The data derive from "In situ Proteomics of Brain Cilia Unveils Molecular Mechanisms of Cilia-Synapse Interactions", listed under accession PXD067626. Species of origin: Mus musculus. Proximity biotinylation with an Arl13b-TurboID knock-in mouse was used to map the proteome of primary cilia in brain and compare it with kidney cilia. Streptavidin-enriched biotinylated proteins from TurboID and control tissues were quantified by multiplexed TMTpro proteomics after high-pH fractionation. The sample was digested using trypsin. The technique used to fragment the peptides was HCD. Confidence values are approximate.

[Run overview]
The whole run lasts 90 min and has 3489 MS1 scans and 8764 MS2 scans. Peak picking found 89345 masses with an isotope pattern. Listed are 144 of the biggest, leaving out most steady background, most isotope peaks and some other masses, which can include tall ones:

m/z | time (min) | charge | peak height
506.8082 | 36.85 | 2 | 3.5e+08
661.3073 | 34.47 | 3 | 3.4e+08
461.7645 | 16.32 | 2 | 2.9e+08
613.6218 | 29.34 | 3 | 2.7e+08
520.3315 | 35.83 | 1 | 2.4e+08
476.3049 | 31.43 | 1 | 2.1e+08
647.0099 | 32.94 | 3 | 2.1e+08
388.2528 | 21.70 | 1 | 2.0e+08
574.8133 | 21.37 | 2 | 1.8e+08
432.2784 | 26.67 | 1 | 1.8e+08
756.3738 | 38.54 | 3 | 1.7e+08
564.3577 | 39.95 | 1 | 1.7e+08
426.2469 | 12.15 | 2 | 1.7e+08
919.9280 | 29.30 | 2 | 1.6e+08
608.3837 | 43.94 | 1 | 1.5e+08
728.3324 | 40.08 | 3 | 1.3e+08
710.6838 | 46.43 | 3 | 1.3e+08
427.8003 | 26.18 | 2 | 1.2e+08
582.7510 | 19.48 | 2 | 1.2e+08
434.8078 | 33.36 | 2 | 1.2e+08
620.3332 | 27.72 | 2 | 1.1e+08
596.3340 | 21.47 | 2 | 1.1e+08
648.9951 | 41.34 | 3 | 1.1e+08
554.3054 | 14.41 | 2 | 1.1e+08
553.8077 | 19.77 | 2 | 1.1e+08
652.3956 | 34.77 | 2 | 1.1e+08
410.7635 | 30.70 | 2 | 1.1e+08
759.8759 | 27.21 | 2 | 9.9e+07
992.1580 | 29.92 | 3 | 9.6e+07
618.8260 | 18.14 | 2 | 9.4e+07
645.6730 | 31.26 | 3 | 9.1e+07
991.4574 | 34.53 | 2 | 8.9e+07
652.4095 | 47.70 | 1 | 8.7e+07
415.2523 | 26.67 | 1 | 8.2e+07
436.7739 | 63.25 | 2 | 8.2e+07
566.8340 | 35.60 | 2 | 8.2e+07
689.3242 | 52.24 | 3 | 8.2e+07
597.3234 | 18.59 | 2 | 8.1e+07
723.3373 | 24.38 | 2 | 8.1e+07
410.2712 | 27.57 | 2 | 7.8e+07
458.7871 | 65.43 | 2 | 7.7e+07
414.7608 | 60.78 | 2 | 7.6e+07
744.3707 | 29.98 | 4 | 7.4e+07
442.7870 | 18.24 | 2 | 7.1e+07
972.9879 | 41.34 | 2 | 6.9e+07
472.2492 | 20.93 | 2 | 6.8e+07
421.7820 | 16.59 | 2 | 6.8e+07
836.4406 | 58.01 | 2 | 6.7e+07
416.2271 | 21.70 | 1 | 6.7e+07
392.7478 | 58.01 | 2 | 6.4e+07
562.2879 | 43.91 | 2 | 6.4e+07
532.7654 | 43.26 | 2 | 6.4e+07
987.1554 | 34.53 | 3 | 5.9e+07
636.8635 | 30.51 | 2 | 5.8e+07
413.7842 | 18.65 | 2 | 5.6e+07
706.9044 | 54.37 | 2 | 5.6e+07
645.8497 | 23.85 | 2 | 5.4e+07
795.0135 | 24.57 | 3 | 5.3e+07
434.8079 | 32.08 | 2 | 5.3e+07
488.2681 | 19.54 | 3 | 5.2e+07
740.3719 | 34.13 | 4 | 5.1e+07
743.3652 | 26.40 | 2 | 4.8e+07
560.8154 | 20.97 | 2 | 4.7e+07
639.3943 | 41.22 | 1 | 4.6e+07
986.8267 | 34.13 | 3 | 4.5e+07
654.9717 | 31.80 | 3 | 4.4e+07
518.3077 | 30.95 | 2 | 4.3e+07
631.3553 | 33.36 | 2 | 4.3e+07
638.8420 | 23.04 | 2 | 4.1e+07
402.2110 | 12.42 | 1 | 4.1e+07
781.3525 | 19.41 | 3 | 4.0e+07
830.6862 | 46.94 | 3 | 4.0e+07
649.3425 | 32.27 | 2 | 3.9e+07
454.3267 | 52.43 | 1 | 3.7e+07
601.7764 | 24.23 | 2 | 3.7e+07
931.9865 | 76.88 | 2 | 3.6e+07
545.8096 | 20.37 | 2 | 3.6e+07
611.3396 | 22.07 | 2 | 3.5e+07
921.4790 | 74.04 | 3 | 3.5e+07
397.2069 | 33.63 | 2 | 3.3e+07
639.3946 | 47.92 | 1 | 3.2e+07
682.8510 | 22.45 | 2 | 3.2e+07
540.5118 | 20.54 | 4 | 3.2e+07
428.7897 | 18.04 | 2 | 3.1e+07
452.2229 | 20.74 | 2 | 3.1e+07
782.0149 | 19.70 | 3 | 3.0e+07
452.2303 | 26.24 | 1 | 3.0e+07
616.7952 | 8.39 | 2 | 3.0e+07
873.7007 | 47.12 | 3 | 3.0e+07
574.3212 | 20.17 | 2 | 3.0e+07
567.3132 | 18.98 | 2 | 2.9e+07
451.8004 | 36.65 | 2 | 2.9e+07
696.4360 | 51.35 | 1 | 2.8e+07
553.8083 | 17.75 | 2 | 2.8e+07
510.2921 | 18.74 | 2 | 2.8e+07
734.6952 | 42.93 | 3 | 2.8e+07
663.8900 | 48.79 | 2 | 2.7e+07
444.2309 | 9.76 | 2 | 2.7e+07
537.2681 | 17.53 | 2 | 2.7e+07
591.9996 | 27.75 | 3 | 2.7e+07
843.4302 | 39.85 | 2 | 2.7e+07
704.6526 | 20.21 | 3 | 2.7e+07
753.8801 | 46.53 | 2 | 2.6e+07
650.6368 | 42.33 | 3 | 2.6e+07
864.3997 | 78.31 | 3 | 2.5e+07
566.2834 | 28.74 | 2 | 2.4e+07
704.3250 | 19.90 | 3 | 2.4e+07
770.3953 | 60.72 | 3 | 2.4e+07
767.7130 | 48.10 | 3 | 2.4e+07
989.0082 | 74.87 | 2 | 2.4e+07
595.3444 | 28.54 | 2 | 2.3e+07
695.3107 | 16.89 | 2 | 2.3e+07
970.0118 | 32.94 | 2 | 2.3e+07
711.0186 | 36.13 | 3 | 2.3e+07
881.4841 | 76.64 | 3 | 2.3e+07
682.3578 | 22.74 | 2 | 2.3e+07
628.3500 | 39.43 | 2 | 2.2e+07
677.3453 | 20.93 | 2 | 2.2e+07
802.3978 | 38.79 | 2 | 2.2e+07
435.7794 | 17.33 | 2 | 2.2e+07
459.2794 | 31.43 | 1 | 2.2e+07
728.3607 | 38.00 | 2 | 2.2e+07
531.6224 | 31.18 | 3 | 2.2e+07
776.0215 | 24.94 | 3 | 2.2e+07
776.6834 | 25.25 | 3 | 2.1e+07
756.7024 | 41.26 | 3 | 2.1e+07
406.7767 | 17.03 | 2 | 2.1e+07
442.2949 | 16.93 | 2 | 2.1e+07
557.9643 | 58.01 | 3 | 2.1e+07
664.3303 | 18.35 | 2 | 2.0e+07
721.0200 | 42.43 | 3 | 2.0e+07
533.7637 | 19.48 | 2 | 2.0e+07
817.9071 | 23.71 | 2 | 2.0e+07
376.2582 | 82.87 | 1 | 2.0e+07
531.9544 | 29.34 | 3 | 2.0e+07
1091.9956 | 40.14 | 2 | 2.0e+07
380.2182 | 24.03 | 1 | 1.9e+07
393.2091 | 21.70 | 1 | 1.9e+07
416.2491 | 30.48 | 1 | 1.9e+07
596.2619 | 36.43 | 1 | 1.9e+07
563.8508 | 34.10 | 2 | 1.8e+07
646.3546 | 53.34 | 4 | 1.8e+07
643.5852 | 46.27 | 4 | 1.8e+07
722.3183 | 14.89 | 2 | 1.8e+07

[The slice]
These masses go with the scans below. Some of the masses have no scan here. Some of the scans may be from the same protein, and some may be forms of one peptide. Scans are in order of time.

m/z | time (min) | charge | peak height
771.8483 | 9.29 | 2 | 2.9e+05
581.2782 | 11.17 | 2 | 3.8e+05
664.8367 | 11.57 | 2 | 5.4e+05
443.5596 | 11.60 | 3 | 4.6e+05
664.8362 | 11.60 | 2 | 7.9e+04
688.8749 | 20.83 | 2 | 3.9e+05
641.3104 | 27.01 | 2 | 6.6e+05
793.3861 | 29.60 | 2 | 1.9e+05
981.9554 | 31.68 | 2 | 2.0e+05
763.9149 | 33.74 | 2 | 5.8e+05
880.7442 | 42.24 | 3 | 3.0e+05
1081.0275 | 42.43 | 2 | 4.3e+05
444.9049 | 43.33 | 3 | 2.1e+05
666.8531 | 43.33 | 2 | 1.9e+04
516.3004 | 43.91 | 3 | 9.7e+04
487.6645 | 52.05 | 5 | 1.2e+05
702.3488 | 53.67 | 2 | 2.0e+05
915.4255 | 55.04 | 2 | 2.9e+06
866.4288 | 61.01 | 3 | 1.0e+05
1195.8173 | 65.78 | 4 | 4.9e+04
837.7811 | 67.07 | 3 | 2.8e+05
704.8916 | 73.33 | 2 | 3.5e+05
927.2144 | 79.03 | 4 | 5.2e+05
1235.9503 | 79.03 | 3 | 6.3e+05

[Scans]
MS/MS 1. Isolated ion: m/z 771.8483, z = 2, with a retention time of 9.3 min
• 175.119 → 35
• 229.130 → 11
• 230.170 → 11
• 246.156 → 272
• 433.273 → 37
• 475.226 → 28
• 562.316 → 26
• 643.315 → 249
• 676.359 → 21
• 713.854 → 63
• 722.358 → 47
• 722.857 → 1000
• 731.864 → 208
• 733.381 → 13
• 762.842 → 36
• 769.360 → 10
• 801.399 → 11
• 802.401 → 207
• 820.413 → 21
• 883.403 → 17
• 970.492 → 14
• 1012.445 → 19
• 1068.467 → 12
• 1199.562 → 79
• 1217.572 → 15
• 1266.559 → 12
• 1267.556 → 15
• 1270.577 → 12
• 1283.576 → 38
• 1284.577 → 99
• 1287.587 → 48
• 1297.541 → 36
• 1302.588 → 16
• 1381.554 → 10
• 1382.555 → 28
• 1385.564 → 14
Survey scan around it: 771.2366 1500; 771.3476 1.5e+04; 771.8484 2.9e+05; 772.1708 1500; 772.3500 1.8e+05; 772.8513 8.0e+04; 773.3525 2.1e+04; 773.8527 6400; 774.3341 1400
Shortlist:
- (+304.21)-QENGS(+79.97)PAGGDAR (0.99)
Source protein: Acyl-CoA:lysophosphatidylglycerol acyltransferase 1 (Lpgat1, Q91YX5)
What each peak is: 175.119 -> y1 | 229.130 -> y2-NH3 | 246.156 -> y2 | 433.273 -> b1 | 475.226 -> y5 | 562.316 -> b2 | 643.315 -> y7 | 676.359 -> b3 | 722.857 -> precursor-H3PO4^2 | 733.381 -> b4 | 762.842 -> precursor-H2O^2 | 769.360 -> y9-H3PO4 | 802.401 -> b5-H3PO4 | 883.403 -> y10-H3PO4 | 970.492 -> b7-H3PO4 | 1012.445 -> y11-H3PO4 | 1068.467 -> b7 | 1199.562 -> b10-H3PO4 | 1297.541 -> b10

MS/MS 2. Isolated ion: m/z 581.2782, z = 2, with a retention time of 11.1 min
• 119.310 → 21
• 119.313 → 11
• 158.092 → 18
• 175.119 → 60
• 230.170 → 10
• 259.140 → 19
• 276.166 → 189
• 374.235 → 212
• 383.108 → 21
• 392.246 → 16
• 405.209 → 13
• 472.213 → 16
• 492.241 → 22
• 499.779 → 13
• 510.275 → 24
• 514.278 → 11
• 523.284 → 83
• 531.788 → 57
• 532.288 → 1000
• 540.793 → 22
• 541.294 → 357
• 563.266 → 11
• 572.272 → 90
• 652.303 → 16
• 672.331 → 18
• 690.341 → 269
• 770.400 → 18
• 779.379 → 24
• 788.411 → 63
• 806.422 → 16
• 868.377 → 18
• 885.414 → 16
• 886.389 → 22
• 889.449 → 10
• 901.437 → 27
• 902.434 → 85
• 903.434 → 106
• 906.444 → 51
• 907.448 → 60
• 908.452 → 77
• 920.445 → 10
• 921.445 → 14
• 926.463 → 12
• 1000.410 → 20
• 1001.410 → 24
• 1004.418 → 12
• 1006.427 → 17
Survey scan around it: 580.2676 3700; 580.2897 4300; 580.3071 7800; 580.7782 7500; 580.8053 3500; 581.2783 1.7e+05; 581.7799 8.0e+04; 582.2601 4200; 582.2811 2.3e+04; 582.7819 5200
Shortlist:
- (+304.21)-S(+79.97)PTSETR (0.99)
Source protein: Isoform 2 of Syntaxin-binding protein 5-like (Stxbp5l, Q5DQR4-2)
What each peak is: 158.092 -> y1-NH3 | 175.119 -> y1 | 259.140 -> y2-NH3 | 276.166 -> y2 | 405.209 -> y3 | 472.213 -> b1 | 492.241 -> y4 | 532.288 -> precursor-H3PO4^2 | 572.272 -> precursor-H2O^2 | 652.303 -> b3-H2O | 672.331 -> y6-H2O | 690.341 -> y6 | 788.411 -> b5-H3PO4 | 868.377 -> b5-H2O | 886.389 -> b5

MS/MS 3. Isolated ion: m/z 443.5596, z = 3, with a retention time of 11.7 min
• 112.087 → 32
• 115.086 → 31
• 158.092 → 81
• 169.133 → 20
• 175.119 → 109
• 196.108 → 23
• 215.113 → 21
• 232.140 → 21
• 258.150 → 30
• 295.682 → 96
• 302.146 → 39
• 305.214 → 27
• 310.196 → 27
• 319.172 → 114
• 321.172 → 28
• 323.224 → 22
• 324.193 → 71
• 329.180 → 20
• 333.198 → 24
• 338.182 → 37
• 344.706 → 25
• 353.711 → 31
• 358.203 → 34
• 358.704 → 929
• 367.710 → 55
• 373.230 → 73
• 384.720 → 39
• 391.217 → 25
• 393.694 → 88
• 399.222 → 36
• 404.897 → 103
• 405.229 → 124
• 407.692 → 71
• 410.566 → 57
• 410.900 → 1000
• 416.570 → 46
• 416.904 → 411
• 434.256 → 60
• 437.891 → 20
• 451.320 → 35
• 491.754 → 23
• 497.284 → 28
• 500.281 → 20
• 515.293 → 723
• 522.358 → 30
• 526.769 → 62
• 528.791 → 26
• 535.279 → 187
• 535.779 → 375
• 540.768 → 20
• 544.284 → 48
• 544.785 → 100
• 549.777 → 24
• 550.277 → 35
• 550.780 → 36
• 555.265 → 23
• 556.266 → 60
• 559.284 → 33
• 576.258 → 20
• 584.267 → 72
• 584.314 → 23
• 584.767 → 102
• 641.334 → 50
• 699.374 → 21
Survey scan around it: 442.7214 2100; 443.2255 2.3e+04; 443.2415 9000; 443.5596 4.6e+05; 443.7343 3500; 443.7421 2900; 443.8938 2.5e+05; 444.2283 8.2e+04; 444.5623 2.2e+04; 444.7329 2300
Shortlist:
- (+304.21)-ERGS(+79.97)PVSGR (0.99)
Source protein: Brefeldin A-inhibited guanine nucleotide-exchange protein 2 (Arfgef2, A2A5R2)
What each peak is: 112.087 -> R-NH3 immonium | 158.092 -> y1-NH3 | 175.119 -> y1 | 215.113 -> y2-NH3 | 232.140 -> y2 | 258.150 -> y5^2 | 295.682 -> b2^2 | 302.146 -> y3-NH3 | 305.214 -> tag ion | 319.172 -> y3 | 321.172 -> y7-H3PO4^2 | 324.193 -> b3^2 | 358.704 -> b4-H3PO4^2 | 399.222 -> y8-H3PO4^2 | 407.692 -> b4^2 | 410.900 -> precursor-H3PO4^3 | 434.256 -> b1 | 497.284 -> y5-H2O | 500.281 -> b7-H3PO4^2 | 515.293 -> y5 | 528.791 -> b8-H3PO4^2 | 584.314 -> y6-H3PO4 | 641.334 -> y7-H3PO4

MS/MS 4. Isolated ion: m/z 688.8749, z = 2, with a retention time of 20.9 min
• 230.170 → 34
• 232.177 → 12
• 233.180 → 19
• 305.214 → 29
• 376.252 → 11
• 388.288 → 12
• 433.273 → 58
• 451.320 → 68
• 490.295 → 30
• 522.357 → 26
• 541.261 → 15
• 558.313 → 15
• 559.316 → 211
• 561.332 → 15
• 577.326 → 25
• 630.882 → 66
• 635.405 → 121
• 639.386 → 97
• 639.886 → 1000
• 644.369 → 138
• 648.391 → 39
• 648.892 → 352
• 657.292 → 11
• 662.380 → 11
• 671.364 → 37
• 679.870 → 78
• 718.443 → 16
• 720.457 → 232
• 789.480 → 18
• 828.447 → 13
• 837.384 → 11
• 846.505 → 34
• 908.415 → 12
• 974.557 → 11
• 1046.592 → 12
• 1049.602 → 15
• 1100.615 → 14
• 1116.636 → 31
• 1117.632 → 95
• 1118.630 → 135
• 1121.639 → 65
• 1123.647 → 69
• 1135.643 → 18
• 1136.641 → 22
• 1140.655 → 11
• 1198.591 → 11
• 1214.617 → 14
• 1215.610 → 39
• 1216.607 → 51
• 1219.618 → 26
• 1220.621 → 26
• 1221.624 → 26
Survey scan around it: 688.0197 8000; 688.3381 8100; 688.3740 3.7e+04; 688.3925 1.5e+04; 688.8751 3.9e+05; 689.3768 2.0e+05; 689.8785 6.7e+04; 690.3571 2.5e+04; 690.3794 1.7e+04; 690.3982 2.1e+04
Shortlist:
- (+304.21)-QGS(+79.97)PTAK(+304.21) (0.99)
Source protein: IQ motif and SEC7 domain-containing protein 3 (Iqsec3, Q3TES0)
What each peak is: 305.214 -> tag ion | 433.273 -> b1 | 451.320 -> y1 | 490.295 -> b2 | 522.357 -> y2 | 559.316 -> b3-H3PO4 | 639.886 -> precursor-H3PO4^2 | 657.292 -> b3 | 679.870 -> precursor-H2O^2 | 720.457 -> y4 | 789.480 -> y5-H3PO4 | 828.447 -> b6-H3PO4 | 837.384 -> b5-H2O | 846.505 -> y6-H3PO4 | 908.415 -> b6-H2O

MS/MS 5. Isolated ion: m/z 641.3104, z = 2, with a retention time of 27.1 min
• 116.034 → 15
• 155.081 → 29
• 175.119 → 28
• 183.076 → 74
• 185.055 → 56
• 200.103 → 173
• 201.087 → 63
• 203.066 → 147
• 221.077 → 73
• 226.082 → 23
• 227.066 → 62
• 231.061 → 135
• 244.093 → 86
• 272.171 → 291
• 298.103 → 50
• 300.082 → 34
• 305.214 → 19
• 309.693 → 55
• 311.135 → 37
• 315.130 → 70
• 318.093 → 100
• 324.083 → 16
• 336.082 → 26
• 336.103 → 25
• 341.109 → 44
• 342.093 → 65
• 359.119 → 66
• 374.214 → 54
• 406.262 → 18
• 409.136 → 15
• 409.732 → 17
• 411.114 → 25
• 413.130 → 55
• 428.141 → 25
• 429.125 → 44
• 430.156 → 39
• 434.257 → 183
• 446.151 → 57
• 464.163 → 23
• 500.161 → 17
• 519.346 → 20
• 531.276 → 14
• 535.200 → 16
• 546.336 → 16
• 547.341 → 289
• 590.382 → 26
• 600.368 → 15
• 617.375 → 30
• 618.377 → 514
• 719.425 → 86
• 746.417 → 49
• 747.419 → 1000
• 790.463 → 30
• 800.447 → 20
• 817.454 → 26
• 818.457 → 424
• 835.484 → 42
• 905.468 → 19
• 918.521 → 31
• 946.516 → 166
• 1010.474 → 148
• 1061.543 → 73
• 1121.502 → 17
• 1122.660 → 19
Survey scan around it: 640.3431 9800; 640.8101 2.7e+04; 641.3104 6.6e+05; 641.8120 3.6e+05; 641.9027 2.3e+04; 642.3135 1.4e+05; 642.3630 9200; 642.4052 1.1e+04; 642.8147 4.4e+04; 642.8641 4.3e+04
Shortlist:
- (+304.21)-ELAEAQDDS (0.99)
Source protein: ATP synthase F(0) complex subunit e, mitochondrial (Atp5me, Q06185)
What each peak is: 183.076 -> internal AE-H2O | 200.103 -> internal AQ | 201.087 -> internal AE | 203.066 -> y2-H2O | 221.077 -> y2 | 231.061 -> internal DD | 244.093 -> internal QD | 305.214 -> tag ion | 315.130 -> internal AQD | 318.093 -> y3-H2O | 336.103 -> y3 | 359.119 -> internal QDD | 406.262 -> a1 | 430.156 -> internal AQDD | 434.257 -> b1 | 446.151 -> y4-H2O | 464.163 -> y4 | 519.346 -> a2 | 535.200 -> y5 | 547.341 -> b2 | 590.382 -> a3 | 600.368 -> b3-H2O | 618.377 -> b3 | 719.425 -> a4 | 747.419 -> b4 | 790.463 -> a5 | 800.447 -> b5-H2O | 818.457 -> b5 | 918.521 -> a6 | 946.516 -> b6 | 1061.543 -> b7

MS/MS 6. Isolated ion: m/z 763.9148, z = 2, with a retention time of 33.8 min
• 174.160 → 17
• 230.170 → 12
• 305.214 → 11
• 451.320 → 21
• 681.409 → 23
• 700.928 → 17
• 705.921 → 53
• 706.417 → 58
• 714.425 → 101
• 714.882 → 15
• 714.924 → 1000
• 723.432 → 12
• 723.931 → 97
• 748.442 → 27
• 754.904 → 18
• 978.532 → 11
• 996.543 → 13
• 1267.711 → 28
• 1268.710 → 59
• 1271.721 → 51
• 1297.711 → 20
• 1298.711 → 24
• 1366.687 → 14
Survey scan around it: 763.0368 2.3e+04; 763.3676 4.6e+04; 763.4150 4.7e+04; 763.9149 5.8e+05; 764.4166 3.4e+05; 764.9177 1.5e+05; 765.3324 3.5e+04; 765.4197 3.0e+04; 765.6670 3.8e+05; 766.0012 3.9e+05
Shortlist: no confident match

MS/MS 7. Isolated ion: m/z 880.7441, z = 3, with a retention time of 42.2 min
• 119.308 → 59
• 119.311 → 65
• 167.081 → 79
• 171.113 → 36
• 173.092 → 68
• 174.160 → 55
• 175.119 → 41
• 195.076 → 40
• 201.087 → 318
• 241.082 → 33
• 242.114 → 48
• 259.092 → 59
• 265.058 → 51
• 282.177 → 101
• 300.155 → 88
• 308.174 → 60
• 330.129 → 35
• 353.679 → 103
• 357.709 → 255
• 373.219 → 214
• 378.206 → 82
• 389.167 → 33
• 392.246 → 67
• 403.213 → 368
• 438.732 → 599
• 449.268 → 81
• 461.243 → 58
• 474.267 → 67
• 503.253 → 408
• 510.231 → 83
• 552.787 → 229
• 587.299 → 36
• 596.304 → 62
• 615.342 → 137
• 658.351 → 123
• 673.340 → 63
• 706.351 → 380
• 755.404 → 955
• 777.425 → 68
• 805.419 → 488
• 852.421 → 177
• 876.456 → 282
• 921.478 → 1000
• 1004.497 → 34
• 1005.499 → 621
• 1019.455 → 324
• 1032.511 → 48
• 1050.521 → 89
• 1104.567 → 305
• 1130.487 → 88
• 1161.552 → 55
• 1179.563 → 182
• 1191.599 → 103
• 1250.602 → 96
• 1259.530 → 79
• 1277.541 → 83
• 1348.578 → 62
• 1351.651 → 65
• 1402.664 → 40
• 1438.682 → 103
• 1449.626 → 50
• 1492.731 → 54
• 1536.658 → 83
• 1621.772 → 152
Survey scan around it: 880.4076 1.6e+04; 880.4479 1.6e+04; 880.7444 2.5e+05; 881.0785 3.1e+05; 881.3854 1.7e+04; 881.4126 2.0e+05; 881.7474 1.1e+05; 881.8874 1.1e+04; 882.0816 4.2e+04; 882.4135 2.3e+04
Shortlist:
- (+304.21)-SGPC(+57.02)VAEVSTAEEPS(+79.97)PPSTPTR (0.99)
Source protein: Zinc finger ZZ-type and EF-hand domain-containing protein 1 (Zzef1, Q5SSH7)
What each peak is: 171.113 -> internal VA | 173.092 -> internal TA | 175.119 -> y1 | 201.087 -> internal AE | 241.082 -> internal EE-H2O | 259.092 -> internal EE | 265.058 -> internal PS(+79.97) | 300.155 -> internal VAE | 330.129 -> internal AEE | 373.219 -> y3 | 378.206 -> y7^2 | 389.167 -> internal STAE | 392.246 -> b1 | 449.268 -> b2 | 461.243 -> y9-H3PO4^2 | 474.267 -> y4 | 510.231 -> y9^2 | 658.351 -> y6 | 706.351 -> b4 | 755.404 -> y7 | 777.425 -> a5 | 805.419 -> b5 | 876.456 -> b6 | 921.478 -> y9-H3PO4 | 1005.499 -> b7 | 1019.455 -> y9 | 1050.521 -> y10-H3PO4 | 1104.567 -> b8 | 1130.487 -> y10-H2O | 1179.563 -> y11-H3PO4 | 1191.599 -> b9 | 1250.602 -> y12-H3PO4 | 1259.530 -> y11-H2O | 1277.541 -> y11 | 1348.578 -> y12 | 1351.651 -> y13-H3PO4 | 1438.682 -> y14-H3PO4 | 1449.626 -> y13 | 1492.731 -> b12 | 1536.658 -> y14 | 1621.772 -> b13

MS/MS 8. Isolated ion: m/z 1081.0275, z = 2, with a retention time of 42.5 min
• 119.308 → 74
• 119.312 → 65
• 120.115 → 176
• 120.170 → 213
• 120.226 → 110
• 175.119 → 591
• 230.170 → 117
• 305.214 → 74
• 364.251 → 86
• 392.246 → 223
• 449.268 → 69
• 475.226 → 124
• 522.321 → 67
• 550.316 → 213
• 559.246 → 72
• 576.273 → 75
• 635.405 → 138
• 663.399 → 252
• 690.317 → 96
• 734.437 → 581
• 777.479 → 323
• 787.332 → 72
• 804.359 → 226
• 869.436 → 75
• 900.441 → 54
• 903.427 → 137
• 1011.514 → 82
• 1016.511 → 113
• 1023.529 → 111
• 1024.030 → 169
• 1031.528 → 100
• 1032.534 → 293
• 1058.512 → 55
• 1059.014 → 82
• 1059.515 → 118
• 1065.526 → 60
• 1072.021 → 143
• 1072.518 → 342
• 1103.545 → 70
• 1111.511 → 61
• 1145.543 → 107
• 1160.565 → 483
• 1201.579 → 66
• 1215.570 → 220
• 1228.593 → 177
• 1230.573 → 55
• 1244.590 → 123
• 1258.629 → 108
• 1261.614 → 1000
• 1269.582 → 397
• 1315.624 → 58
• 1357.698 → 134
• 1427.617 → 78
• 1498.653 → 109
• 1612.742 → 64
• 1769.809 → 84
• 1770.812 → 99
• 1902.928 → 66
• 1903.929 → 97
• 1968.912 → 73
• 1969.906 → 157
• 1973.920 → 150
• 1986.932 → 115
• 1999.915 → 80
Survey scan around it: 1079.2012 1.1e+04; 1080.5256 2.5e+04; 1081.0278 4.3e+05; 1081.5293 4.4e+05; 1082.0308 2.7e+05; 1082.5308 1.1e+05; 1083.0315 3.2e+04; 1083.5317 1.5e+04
Shortlist: none found

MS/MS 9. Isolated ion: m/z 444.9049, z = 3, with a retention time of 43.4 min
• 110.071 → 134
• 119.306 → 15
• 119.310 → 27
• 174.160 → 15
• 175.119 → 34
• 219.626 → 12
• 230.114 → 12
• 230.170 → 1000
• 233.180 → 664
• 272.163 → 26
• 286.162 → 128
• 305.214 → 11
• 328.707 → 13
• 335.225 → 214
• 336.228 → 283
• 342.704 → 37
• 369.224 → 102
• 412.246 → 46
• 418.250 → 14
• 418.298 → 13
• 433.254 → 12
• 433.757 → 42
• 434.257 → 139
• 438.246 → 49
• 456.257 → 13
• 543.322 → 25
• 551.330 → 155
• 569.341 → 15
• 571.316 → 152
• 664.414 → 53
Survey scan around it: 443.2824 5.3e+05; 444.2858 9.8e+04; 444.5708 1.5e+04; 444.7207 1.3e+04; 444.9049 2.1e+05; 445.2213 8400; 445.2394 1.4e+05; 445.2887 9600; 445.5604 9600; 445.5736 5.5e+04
Shortlist:
- (+304.21)-EHLLS(+79.97)PPR (0.95)
Source protein: Protein shisa-7 (Shisa7, Q8C3Q5)
What each peak is: 110.071 -> H immonium | 175.119 -> y1 | 219.626 -> y4-H3PO4^2 | 286.162 -> b2^2 | 305.214 -> tag ion | 342.704 -> b3^2 | 369.224 -> y3 | 412.246 -> precursor-H3PO4^3 | 433.757 -> b5-H3PO4^2 | 434.257 -> b1 | 438.246 -> y4-H3PO4 | 543.322 -> a2 | 551.330 -> y5-H3PO4 | 571.316 -> b2 | 664.414 -> y6-H3PO4

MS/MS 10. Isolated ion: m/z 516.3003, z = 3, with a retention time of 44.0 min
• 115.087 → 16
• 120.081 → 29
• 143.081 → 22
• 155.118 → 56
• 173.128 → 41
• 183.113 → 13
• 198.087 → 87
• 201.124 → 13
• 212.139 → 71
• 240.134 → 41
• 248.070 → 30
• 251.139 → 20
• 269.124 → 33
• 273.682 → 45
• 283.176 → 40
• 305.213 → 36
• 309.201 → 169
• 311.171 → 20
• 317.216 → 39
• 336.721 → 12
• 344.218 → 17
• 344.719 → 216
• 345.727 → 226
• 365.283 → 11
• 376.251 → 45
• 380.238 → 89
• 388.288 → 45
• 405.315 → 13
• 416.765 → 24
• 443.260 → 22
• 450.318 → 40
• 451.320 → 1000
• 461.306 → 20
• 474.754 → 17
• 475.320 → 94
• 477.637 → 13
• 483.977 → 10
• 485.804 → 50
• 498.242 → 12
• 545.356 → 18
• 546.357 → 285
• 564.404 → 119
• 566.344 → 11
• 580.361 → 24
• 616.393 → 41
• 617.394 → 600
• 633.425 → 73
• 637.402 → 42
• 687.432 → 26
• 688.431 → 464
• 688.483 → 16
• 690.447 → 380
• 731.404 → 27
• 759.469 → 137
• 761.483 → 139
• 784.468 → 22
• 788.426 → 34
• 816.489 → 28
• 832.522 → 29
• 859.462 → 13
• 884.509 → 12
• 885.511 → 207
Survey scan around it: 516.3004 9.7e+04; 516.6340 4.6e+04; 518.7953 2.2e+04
Shortlist:
- (+304.21)-AVAAAAGS(+79.97)LK(+304.21) (0.99)
Source protein: Protein ELFN1 (Elfn1, Q8C8T7)
What each peak is: 115.087 -> internal AA-CO | 143.081 -> internal AA | 305.213 -> tag ion | 317.216 -> y3-H3PO4^2 | 345.727 -> y4-H3PO4^2 | 376.251 -> b1 | 416.765 -> y6-H3PO4^2 | 451.320 -> y1 | 475.320 -> b2 | 546.357 -> b3 | 564.404 -> y2 | 617.394 -> b4 | 633.425 -> y3-H3PO4 | 688.431 -> b5 | 690.447 -> y4-H3PO4 | 731.404 -> y3 | 759.469 -> b6 | 761.483 -> y5-H3PO4 | 788.426 -> y4 | 816.489 -> b7 | 832.522 -> y6-H3PO4 | 859.462 -> y5 | 885.511 -> b8-H3PO4

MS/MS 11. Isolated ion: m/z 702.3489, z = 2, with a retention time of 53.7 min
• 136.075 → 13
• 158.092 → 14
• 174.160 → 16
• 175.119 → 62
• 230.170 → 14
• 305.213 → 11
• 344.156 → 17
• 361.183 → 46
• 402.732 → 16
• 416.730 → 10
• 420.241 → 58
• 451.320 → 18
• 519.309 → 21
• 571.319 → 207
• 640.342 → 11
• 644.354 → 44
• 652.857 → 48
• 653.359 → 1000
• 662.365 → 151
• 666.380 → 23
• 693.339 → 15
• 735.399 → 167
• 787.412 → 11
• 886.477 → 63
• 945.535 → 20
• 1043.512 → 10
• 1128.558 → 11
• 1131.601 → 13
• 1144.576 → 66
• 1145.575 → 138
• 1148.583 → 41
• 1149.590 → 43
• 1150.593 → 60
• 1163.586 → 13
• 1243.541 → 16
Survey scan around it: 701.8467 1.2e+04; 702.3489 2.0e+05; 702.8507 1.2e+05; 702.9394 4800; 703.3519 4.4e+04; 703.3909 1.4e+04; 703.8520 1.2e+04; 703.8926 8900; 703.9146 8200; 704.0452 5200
Shortlist:
- (+304.21)-DVFS(+79.97)PIGER (0.99)
Source protein: Puromycin-sensitive aminopeptidase (Npepps, Q11011)
What each peak is: 158.092 -> y1-NH3 | 175.119 -> y1 | 305.213 -> tag ion | 344.156 -> y3-NH3 | 361.183 -> y3 | 420.241 -> b1 | 519.309 -> b2 | 571.319 -> y5 | 640.342 -> y6-H3PO4 | 653.359 -> precursor-H3PO4^2 | 666.380 -> b3 | 693.339 -> precursor-H2O^2 | 735.399 -> b4-H3PO4 | 787.412 -> y7-H3PO4 | 886.477 -> y8-H3PO4 | 945.535 -> b6-H3PO4 | 1043.512 -> b6 | 1131.601 -> b8-H3PO4

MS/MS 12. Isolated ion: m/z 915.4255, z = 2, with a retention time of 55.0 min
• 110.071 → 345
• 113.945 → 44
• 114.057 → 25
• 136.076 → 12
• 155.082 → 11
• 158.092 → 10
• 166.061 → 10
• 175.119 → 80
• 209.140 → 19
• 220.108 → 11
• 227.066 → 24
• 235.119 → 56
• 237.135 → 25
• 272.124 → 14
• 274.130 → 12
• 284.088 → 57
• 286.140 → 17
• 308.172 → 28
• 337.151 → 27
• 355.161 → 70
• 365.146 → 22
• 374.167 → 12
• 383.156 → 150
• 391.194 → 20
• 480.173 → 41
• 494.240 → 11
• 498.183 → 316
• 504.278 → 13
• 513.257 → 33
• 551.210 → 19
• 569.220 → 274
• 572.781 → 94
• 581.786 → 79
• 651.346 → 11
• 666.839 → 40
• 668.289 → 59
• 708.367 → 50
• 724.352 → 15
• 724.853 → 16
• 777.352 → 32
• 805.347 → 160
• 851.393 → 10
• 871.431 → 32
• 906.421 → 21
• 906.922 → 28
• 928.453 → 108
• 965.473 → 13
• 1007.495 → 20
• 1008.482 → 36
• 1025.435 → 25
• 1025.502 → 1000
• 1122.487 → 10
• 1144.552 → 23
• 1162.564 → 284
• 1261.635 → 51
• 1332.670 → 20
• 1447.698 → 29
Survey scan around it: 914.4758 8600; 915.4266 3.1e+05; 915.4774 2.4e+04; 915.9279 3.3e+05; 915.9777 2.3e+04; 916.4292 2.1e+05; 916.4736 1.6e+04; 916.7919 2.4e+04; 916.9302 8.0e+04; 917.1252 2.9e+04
Shortlist:
- (+304.21)-FIT(+79.97)DC(+57.02)TGLFSER (0.50)
- (+304.21)-FITDC(+57.02)T(+79.97)GLFSER (0.10)
These differ only in where the modification sits.
Source protein: E3 UFM1-protein ligase 1 (Ufl1, Q8CCJ3), if the peptide is right
What each peak is, assuming the first: 158.092 -> y1-NH3 | 175.119 -> y1 | 374.167 -> y3-NH3 | 391.194 -> y3 | 651.346 -> y5 | 708.367 -> y6 | 906.421 -> precursor-H2O^2 | 906.922 -> precursor-NH3^2 | 1122.487 -> b6

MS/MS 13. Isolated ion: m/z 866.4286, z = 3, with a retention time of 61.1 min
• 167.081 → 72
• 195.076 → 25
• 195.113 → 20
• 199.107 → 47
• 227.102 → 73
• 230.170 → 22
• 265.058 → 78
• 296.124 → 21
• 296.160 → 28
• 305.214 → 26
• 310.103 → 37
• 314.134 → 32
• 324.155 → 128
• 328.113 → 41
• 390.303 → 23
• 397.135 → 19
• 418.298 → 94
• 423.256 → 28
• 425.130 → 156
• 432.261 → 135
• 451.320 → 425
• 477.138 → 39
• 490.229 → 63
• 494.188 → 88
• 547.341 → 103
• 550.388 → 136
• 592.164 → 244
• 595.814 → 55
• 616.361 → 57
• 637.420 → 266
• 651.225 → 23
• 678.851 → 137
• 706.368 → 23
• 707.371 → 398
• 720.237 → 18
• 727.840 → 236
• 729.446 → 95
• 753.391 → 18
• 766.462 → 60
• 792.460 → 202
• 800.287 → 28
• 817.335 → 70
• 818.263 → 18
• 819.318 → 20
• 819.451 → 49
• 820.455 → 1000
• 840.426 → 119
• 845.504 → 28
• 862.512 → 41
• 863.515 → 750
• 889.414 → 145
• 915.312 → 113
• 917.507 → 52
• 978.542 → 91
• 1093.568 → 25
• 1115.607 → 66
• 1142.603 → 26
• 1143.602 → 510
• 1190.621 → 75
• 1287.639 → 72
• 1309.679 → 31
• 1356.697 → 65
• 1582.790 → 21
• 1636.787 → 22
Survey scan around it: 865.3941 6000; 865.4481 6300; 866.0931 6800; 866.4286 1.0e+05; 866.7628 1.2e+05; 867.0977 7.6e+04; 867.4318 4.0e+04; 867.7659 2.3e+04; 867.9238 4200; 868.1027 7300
Shortlist:
- (+304.21)-LEC(+57.02)LPPEPS(+79.97)PDDPESVK(+304.21) (0.99)
Source protein: FAS-associated factor 2 (Faf2, Q3TDN2)
What each peak is: 195.113 -> internal PP | 199.107 -> internal PE-CO | 227.102 -> internal PE | 265.058 -> internal PS(+79.97) | 296.124 -> internal PES-H2O | 305.214 -> tag ion | 314.134 -> internal PES | 324.155 -> internal PPE | 328.113 -> internal PDD | 390.303 -> a1 | 418.298 -> b1 | 423.256 -> y5-H2O^2 | 432.261 -> y5^2 | 451.320 -> y1 | 477.138 -> internal PS(+79.97)PD | 547.341 -> b2 | 550.388 -> y2 | 592.164 -> internal PS(+79.97)PDD | 595.814 -> y8^2 | 637.420 -> y3 | 678.851 -> y10-H3PO4^2 | 707.371 -> b3 | 727.840 -> y10^2 | 766.462 -> y4 | 792.460 -> a4 | 820.455 -> b4 | 840.426 -> y13-H3PO4^2 | 845.504 -> y5-H2O | 863.515 -> y5 | 889.414 -> y13^2 | 917.507 -> b5 | 978.542 -> y6 | 1093.568 -> y7 | 1115.607 -> a7 | 1143.602 -> b7 | 1190.621 -> y8 | 1309.679 -> b9-H3PO4 | 1356.697 -> y10-H3PO4 | 1582.790 -> y12-H3PO4 | 1636.787 -> b12-H3PO4

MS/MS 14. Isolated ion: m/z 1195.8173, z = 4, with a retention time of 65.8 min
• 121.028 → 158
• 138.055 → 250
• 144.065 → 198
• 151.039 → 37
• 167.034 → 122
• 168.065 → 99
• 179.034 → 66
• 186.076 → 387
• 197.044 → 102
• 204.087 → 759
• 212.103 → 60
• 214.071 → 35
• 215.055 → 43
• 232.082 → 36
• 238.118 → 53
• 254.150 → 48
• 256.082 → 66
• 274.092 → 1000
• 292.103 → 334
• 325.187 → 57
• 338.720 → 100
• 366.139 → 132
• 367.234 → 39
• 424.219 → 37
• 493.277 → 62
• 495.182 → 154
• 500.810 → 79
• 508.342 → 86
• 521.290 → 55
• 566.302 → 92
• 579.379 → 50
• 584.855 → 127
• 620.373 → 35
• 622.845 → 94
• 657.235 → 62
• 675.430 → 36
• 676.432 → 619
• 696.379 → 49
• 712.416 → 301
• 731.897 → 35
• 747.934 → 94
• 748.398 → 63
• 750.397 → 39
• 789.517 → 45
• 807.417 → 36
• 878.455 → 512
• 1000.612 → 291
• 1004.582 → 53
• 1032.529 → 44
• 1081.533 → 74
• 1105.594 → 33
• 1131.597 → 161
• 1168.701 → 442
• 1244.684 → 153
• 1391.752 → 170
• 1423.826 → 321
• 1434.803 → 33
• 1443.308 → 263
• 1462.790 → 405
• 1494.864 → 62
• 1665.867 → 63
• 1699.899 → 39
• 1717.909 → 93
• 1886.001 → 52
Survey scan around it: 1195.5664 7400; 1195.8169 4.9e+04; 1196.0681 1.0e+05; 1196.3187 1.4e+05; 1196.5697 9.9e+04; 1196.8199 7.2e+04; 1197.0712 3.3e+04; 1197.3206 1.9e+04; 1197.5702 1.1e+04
Shortlist:
- (+304.21)-TDGATGAPGVLFAPSAPAPNLPAGK(+304.21) with O-linked sugar of composition HexNAc2Hex2NeuAc4 (+1894.646 Da); the site is not settled (0.90)
Source protein: Neurexin-2 (Nrxn2, E9Q7X7)
What each peak is: 138.055 -> HexNAc fragment oxonium | 144.065 -> HexNAc fragment oxonium | 168.065 -> HexNAc-2H2O oxonium | 186.076 -> HexNAc-H2O oxonium | 204.087 -> HexNAc oxonium | 212.103 -> internal PN | 254.150 -> internal PGV | 274.092 -> NeuAc-H2O oxonium | 292.103 -> NeuAc oxonium | 325.187 -> internal PNL | 338.720 -> y4^2 | 366.139 -> HexHexNAc oxonium | 367.234 -> internal PGVL | 424.219 -> internal PSAPA | 493.277 -> internal PAPNL | 500.810 -> y7^2 | 508.342 -> y2 | 521.290 -> b2 | 579.379 -> y3 | 584.855 -> y9^2 | 620.373 -> y10^2 | 657.235 -> HexHexNAcNeuAc oxonium | 676.432 -> y4 | 712.416 -> y12^2 | 747.934 -> y13^2 | 750.397 -> b5 | 789.517 -> y5 | 807.417 -> b6 | 878.455 -> b7 | 1000.612 -> y7 | 1004.582 -> y18^2 | 1032.529 -> b9 | 1131.597 -> b10 | 1168.701 -> y9 | 1244.684 -> b11 | 1391.752 -> b12 | 1423.826 -> y12 | 1443.308 -> Y0^2 | 1462.790 -> b13 | 1494.864 -> y13 | 1699.899 -> b16-H2O | 1717.909 -> b16 | 1886.001 -> b18

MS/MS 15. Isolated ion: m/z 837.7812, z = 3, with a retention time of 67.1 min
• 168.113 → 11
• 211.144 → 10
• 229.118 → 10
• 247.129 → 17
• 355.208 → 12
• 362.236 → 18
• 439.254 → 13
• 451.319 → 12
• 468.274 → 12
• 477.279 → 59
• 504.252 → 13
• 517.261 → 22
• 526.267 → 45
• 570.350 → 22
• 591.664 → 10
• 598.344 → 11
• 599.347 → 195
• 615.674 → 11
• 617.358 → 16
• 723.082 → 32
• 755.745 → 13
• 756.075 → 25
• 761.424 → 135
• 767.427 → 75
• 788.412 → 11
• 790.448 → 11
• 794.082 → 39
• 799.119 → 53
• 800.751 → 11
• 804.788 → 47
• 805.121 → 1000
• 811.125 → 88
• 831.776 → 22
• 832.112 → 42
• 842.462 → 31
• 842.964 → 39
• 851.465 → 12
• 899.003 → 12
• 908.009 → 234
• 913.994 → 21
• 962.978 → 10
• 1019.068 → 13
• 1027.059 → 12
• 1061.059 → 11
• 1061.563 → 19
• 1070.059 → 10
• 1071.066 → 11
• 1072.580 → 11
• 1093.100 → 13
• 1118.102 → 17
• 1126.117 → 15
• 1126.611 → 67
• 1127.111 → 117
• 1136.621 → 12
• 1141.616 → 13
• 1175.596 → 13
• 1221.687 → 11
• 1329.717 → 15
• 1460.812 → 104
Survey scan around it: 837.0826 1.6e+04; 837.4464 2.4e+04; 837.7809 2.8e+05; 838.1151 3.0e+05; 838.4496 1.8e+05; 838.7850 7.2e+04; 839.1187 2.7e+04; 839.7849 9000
Shortlist:
- (+304.21)-GPAS(+79.97)PTRPAAPRPTEAPLLDL (0.75)
- (+304.21)-GPASPT(+79.97)RPAAPRPTEAPLLDL (0.10)
These differ only in where the modification sits.
Source protein: Isoform 6 of Dynamin-1 (Dnm1, P39053-6)
What each peak is, assuming the first: 211.144 -> internal PL | 229.118 -> y2-H2O | 247.129 -> y2 | 355.208 -> internal PTR | 362.236 -> b1 | 439.254 -> internal PLLD | 477.279 -> b7-H3PO4^2 | 517.261 -> b7-H2O^2 | 526.267 -> b7^2 | 570.350 -> y5 | 599.347 -> b4-H3PO4 | 805.121 -> precursor-H3PO4^3 | 831.776 -> precursor-H2O^3 | 832.112 -> precursor-NH3^3 | 899.003 -> y17-H2O^2 | 908.009 -> y17^2 | 962.978 -> b16-NH3^2 | 1221.687 -> y11 | 1460.812 -> y14

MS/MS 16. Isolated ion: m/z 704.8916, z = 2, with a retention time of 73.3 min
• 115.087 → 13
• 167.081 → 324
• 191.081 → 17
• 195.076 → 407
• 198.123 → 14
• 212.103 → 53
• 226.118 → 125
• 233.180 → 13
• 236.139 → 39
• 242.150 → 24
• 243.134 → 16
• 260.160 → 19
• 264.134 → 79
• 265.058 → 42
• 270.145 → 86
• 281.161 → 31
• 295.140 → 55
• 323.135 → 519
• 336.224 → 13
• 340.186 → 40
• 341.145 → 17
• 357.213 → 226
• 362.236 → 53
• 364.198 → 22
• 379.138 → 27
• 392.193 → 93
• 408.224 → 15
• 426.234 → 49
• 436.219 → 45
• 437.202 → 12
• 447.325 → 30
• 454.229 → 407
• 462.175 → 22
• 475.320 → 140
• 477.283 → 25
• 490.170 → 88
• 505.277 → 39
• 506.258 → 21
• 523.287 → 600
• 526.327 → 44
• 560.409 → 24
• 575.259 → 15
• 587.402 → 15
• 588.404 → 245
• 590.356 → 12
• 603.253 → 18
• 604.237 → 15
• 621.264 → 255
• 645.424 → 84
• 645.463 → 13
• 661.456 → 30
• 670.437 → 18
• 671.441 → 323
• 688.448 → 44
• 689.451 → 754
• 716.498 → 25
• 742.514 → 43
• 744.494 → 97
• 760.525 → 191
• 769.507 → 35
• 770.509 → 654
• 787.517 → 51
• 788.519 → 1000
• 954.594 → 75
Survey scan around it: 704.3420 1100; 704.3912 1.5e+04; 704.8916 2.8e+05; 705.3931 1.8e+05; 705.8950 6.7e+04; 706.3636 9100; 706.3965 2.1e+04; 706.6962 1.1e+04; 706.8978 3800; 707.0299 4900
Shortlist:
- (+304.21)-GLLTVPS(+79.97)PQI (0.99)
Source protein: TBC domain-containing protein kinase-like protein (Tbck, Q8BM85)
What each peak is: 198.123 -> internal PQ-CO | 226.118 -> internal PQ | 242.150 -> y2-H2O | 243.134 -> y2-NH3 | 260.160 -> y2 | 265.058 -> internal PS(+79.97) | 340.186 -> y3-NH3 | 357.213 -> y3 | 362.236 -> b1 | 426.234 -> y4-H3PO4 | 447.325 -> a2 | 475.320 -> b2 | 490.170 -> internal PS(+79.97)PQ | 523.287 -> y5-H3PO4 | 560.409 -> a3 | 588.404 -> b3 | 603.253 -> y5-H2O | 604.237 -> y5-NH3 | 621.264 -> y5 | 661.456 -> a4 | 671.441 -> b4-H2O | 689.451 -> b4 | 760.525 -> a5 | 770.509 -> b5-H2O | 788.519 -> b5 | 954.594 -> b7-H3PO4

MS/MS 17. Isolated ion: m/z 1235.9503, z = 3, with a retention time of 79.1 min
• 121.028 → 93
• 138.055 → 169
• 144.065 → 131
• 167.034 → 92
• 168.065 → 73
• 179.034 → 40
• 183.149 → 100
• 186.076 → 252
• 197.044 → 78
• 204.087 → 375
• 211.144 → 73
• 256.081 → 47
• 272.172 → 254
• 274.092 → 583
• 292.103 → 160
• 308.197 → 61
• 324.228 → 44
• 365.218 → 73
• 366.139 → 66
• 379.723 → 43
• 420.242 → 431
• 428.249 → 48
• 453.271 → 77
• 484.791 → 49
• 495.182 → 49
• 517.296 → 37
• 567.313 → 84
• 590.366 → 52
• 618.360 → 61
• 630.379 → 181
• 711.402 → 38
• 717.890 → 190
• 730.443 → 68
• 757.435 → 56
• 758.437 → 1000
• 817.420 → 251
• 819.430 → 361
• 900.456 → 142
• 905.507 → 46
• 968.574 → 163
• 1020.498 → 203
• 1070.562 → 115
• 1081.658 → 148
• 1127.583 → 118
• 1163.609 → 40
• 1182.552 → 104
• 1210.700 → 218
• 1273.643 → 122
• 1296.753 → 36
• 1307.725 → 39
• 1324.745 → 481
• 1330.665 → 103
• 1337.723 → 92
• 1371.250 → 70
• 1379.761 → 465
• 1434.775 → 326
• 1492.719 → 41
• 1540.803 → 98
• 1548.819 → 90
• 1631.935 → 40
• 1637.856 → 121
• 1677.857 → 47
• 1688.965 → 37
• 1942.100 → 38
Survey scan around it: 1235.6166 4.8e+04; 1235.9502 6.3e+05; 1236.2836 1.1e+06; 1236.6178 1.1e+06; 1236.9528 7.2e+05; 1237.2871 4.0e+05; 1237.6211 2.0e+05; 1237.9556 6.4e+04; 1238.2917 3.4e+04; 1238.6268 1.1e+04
Shortlist:
- (+304.21)-DPLQPLLENPPLGPGVPT(+947.32)AFEPR (0.90)
Source protein: Neurexin-2 (Nrxn2, E9Q7X7)
What each peak is: 138.055 -> HexNAc fragment oxonium | 144.065 -> HexNAc fragment oxonium | 168.065 -> HexNAc-2H2O oxonium | 183.149 -> internal PL-CO | 186.076 -> HexNAc-H2O oxonium | 204.087 -> HexNAc oxonium | 211.144 -> internal PL | 272.172 -> y2 | 274.092 -> NeuAc-H2O oxonium | 292.103 -> NeuAc oxonium | 308.197 -> internal PPL | 324.228 -> internal PLL | 365.218 -> internal PPLG | 366.139 -> HexHexNAc oxonium | 420.242 -> b1 | 453.271 -> internal PLLE | 517.296 -> b2 | 567.313 -> internal PLLEN | 630.379 -> b3 | 717.890 -> y14^2 | 730.443 -> a4 | 758.437 -> b4 | 817.420 -> y7 | 968.574 -> b6 | 1070.562 -> y10 | 1081.658 -> b7 | 1127.583 -> y11 | 1210.700 -> b8 | 1296.753 -> a9 | 1307.725 -> b9-NH3 | 1324.745 -> b9 | 1337.723 -> y13 | 1379.761 -> Y0^2 | 1434.775 -> y14 | 1548.819 -> y15 | 1631.935 -> b12 | 1677.857 -> y16 | 1688.965 -> b13 | 1942.100 -> b16

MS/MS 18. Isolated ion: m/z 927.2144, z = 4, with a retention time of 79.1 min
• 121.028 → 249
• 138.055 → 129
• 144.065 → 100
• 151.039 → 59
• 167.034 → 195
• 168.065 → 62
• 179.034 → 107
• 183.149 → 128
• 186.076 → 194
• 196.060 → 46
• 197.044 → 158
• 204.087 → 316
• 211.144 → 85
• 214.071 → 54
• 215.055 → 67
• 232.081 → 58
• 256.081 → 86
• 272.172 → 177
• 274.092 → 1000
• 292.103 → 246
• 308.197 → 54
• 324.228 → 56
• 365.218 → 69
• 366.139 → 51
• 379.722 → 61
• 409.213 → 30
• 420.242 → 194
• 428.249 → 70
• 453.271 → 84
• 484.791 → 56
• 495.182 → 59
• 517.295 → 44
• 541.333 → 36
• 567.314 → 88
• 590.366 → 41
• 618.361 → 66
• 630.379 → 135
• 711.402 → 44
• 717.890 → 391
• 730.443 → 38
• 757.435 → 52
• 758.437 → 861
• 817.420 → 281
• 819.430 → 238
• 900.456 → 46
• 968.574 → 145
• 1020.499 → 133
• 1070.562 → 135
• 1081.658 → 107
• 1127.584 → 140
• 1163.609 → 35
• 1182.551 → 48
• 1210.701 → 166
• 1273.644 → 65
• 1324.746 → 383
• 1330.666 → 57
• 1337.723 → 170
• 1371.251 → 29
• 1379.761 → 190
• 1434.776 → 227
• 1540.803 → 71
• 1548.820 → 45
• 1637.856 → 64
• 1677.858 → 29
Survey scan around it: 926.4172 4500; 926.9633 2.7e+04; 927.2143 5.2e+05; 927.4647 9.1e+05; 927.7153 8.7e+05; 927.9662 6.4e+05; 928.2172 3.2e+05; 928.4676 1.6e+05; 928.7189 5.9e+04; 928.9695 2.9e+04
Shortlist:
- (+304.21)-DPLQPLLENPPLGPGVPT(+947.32)AFEPR (0.90)
Source protein: Neurexin-2 (Nrxn2, E9Q7X7)
What each peak is: 138.055 -> HexNAc fragment oxonium | 144.065 -> HexNAc fragment oxonium | 168.065 -> HexNAc-2H2O oxonium | 183.149 -> internal PL-CO | 186.076 -> HexNAc-H2O oxonium | 204.087 -> HexNAc oxonium | 211.144 -> internal PL | 272.172 -> y2 | 274.092 -> NeuAc-H2O oxonium | 292.103 -> NeuAc oxonium | 308.197 -> internal PPL | 324.228 -> internal PLL | 365.218 -> internal PPLG | 366.139 -> HexHexNAc oxonium | 409.213 -> y7^2 | 420.242 -> b1 | 453.271 -> internal PLLE | 517.295 -> b2 | 567.314 -> internal PLLEN | 630.379 -> b3 | 717.890 -> y14^2 | 730.443 -> a4 | 758.437 -> b4 | 817.420 -> y7 | 968.574 -> b6 | 1070.562 -> y10 | 1081.658 -> b7 | 1127.584 -> y11 | 1210.701 -> b8 | 1324.746 -> b9 | 1337.723 -> y13 | 1379.761 -> Y0^2 | 1434.776 -> y14 | 1548.820 -> y15 | 1677.858 -> y16

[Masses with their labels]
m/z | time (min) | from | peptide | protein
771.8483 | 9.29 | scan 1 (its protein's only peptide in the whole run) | (+304.21)-QENGS(+79.97)PAGGDAR | Lpgat1 (rests on one peptide)
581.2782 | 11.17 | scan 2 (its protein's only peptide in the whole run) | (+304.21)-S(+79.97)PTSETR | Stxbp5l (rests on one peptide)
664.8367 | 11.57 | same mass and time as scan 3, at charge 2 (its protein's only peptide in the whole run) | (+304.21)-ERGS(+79.97)PVSGR | Arfgef2 (rests on one peptide)
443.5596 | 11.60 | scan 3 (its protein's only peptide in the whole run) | (+304.21)-ERGS(+79.97)PVSGR | Arfgef2 (rests on one peptide)
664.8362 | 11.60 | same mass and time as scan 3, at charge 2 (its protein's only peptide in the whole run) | (+304.21)-ERGS(+79.97)PVSGR | Arfgef2 (rests on one peptide)
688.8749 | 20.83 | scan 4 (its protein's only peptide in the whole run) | (+304.21)-QGS(+79.97)PTAK(+304.21) | Iqsec3 (rests on one peptide)
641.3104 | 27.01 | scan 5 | (+304.21)-ELAEAQDDS | Atp5me
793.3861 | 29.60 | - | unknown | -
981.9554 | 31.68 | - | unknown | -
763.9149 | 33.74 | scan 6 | unknown | -
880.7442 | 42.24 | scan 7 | (+304.21)-SGPC(+57.02)VAEVSTAEEPS(+79.97)PPSTPTR | Zzef1
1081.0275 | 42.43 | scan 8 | unknown | -
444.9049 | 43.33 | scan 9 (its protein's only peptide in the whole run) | (+304.21)-EHLLS(+79.97)PPR | Shisa7 (rests on one peptide)
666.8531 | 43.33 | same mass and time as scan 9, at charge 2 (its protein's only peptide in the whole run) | (+304.21)-EHLLS(+79.97)PPR | Shisa7 (rests on one peptide)
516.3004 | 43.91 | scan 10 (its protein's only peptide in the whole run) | (+304.21)-AVAAAAGS(+79.97)LK(+304.21) | Elfn1 (rests on one peptide)
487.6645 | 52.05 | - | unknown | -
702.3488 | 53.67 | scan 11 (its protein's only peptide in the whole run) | (+304.21)-DVFS(+79.97)PIGER | Npepps (rests on one peptide)
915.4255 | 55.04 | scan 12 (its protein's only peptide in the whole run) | (+304.21)-FIT(+79.97)DC(+57.02)TGLFSER (only a guess) | Ufl1, if the peptide is right (rests on one peptide)
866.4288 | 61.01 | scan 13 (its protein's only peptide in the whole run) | (+304.21)-LEC(+57.02)LPPEPS(+79.97)PDDPESVK(+304.21) | Faf2 (rests on one peptide)
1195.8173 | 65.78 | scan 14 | (+304.21)-TDGATGAPGVLFAPSAPAPNLPAGK(+304.21) and O-linked sugar of composition HexNAc2Hex2NeuAc4 (+1894.646 Da), position not fixed by the fragments | Nrxn2
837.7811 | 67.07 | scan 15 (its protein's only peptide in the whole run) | (+304.21)-GPAS(+79.97)PTRPAAPRPTEAPLLDL (site uncertain) | Dnm1 (rests on one peptide)
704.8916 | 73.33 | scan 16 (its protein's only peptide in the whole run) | (+304.21)-GLLTVPS(+79.97)PQI | Tbck (rests on one peptide)
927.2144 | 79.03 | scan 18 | (+304.21)-DPLQPLLENPPLGPGVPT(+947.32)AFEPR | Nrxn2
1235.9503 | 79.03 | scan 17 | (+304.21)-DPLQPLLENPPLGPGVPT(+947.32)AFEPR | Nrxn2

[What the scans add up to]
- Scans 14, 17 and 18: 2 peptides of Neurexin-2 (Nrxn2, E9Q7X7). These scans cover residues 1538-1562 and 1567-1589 of its 1710 residues.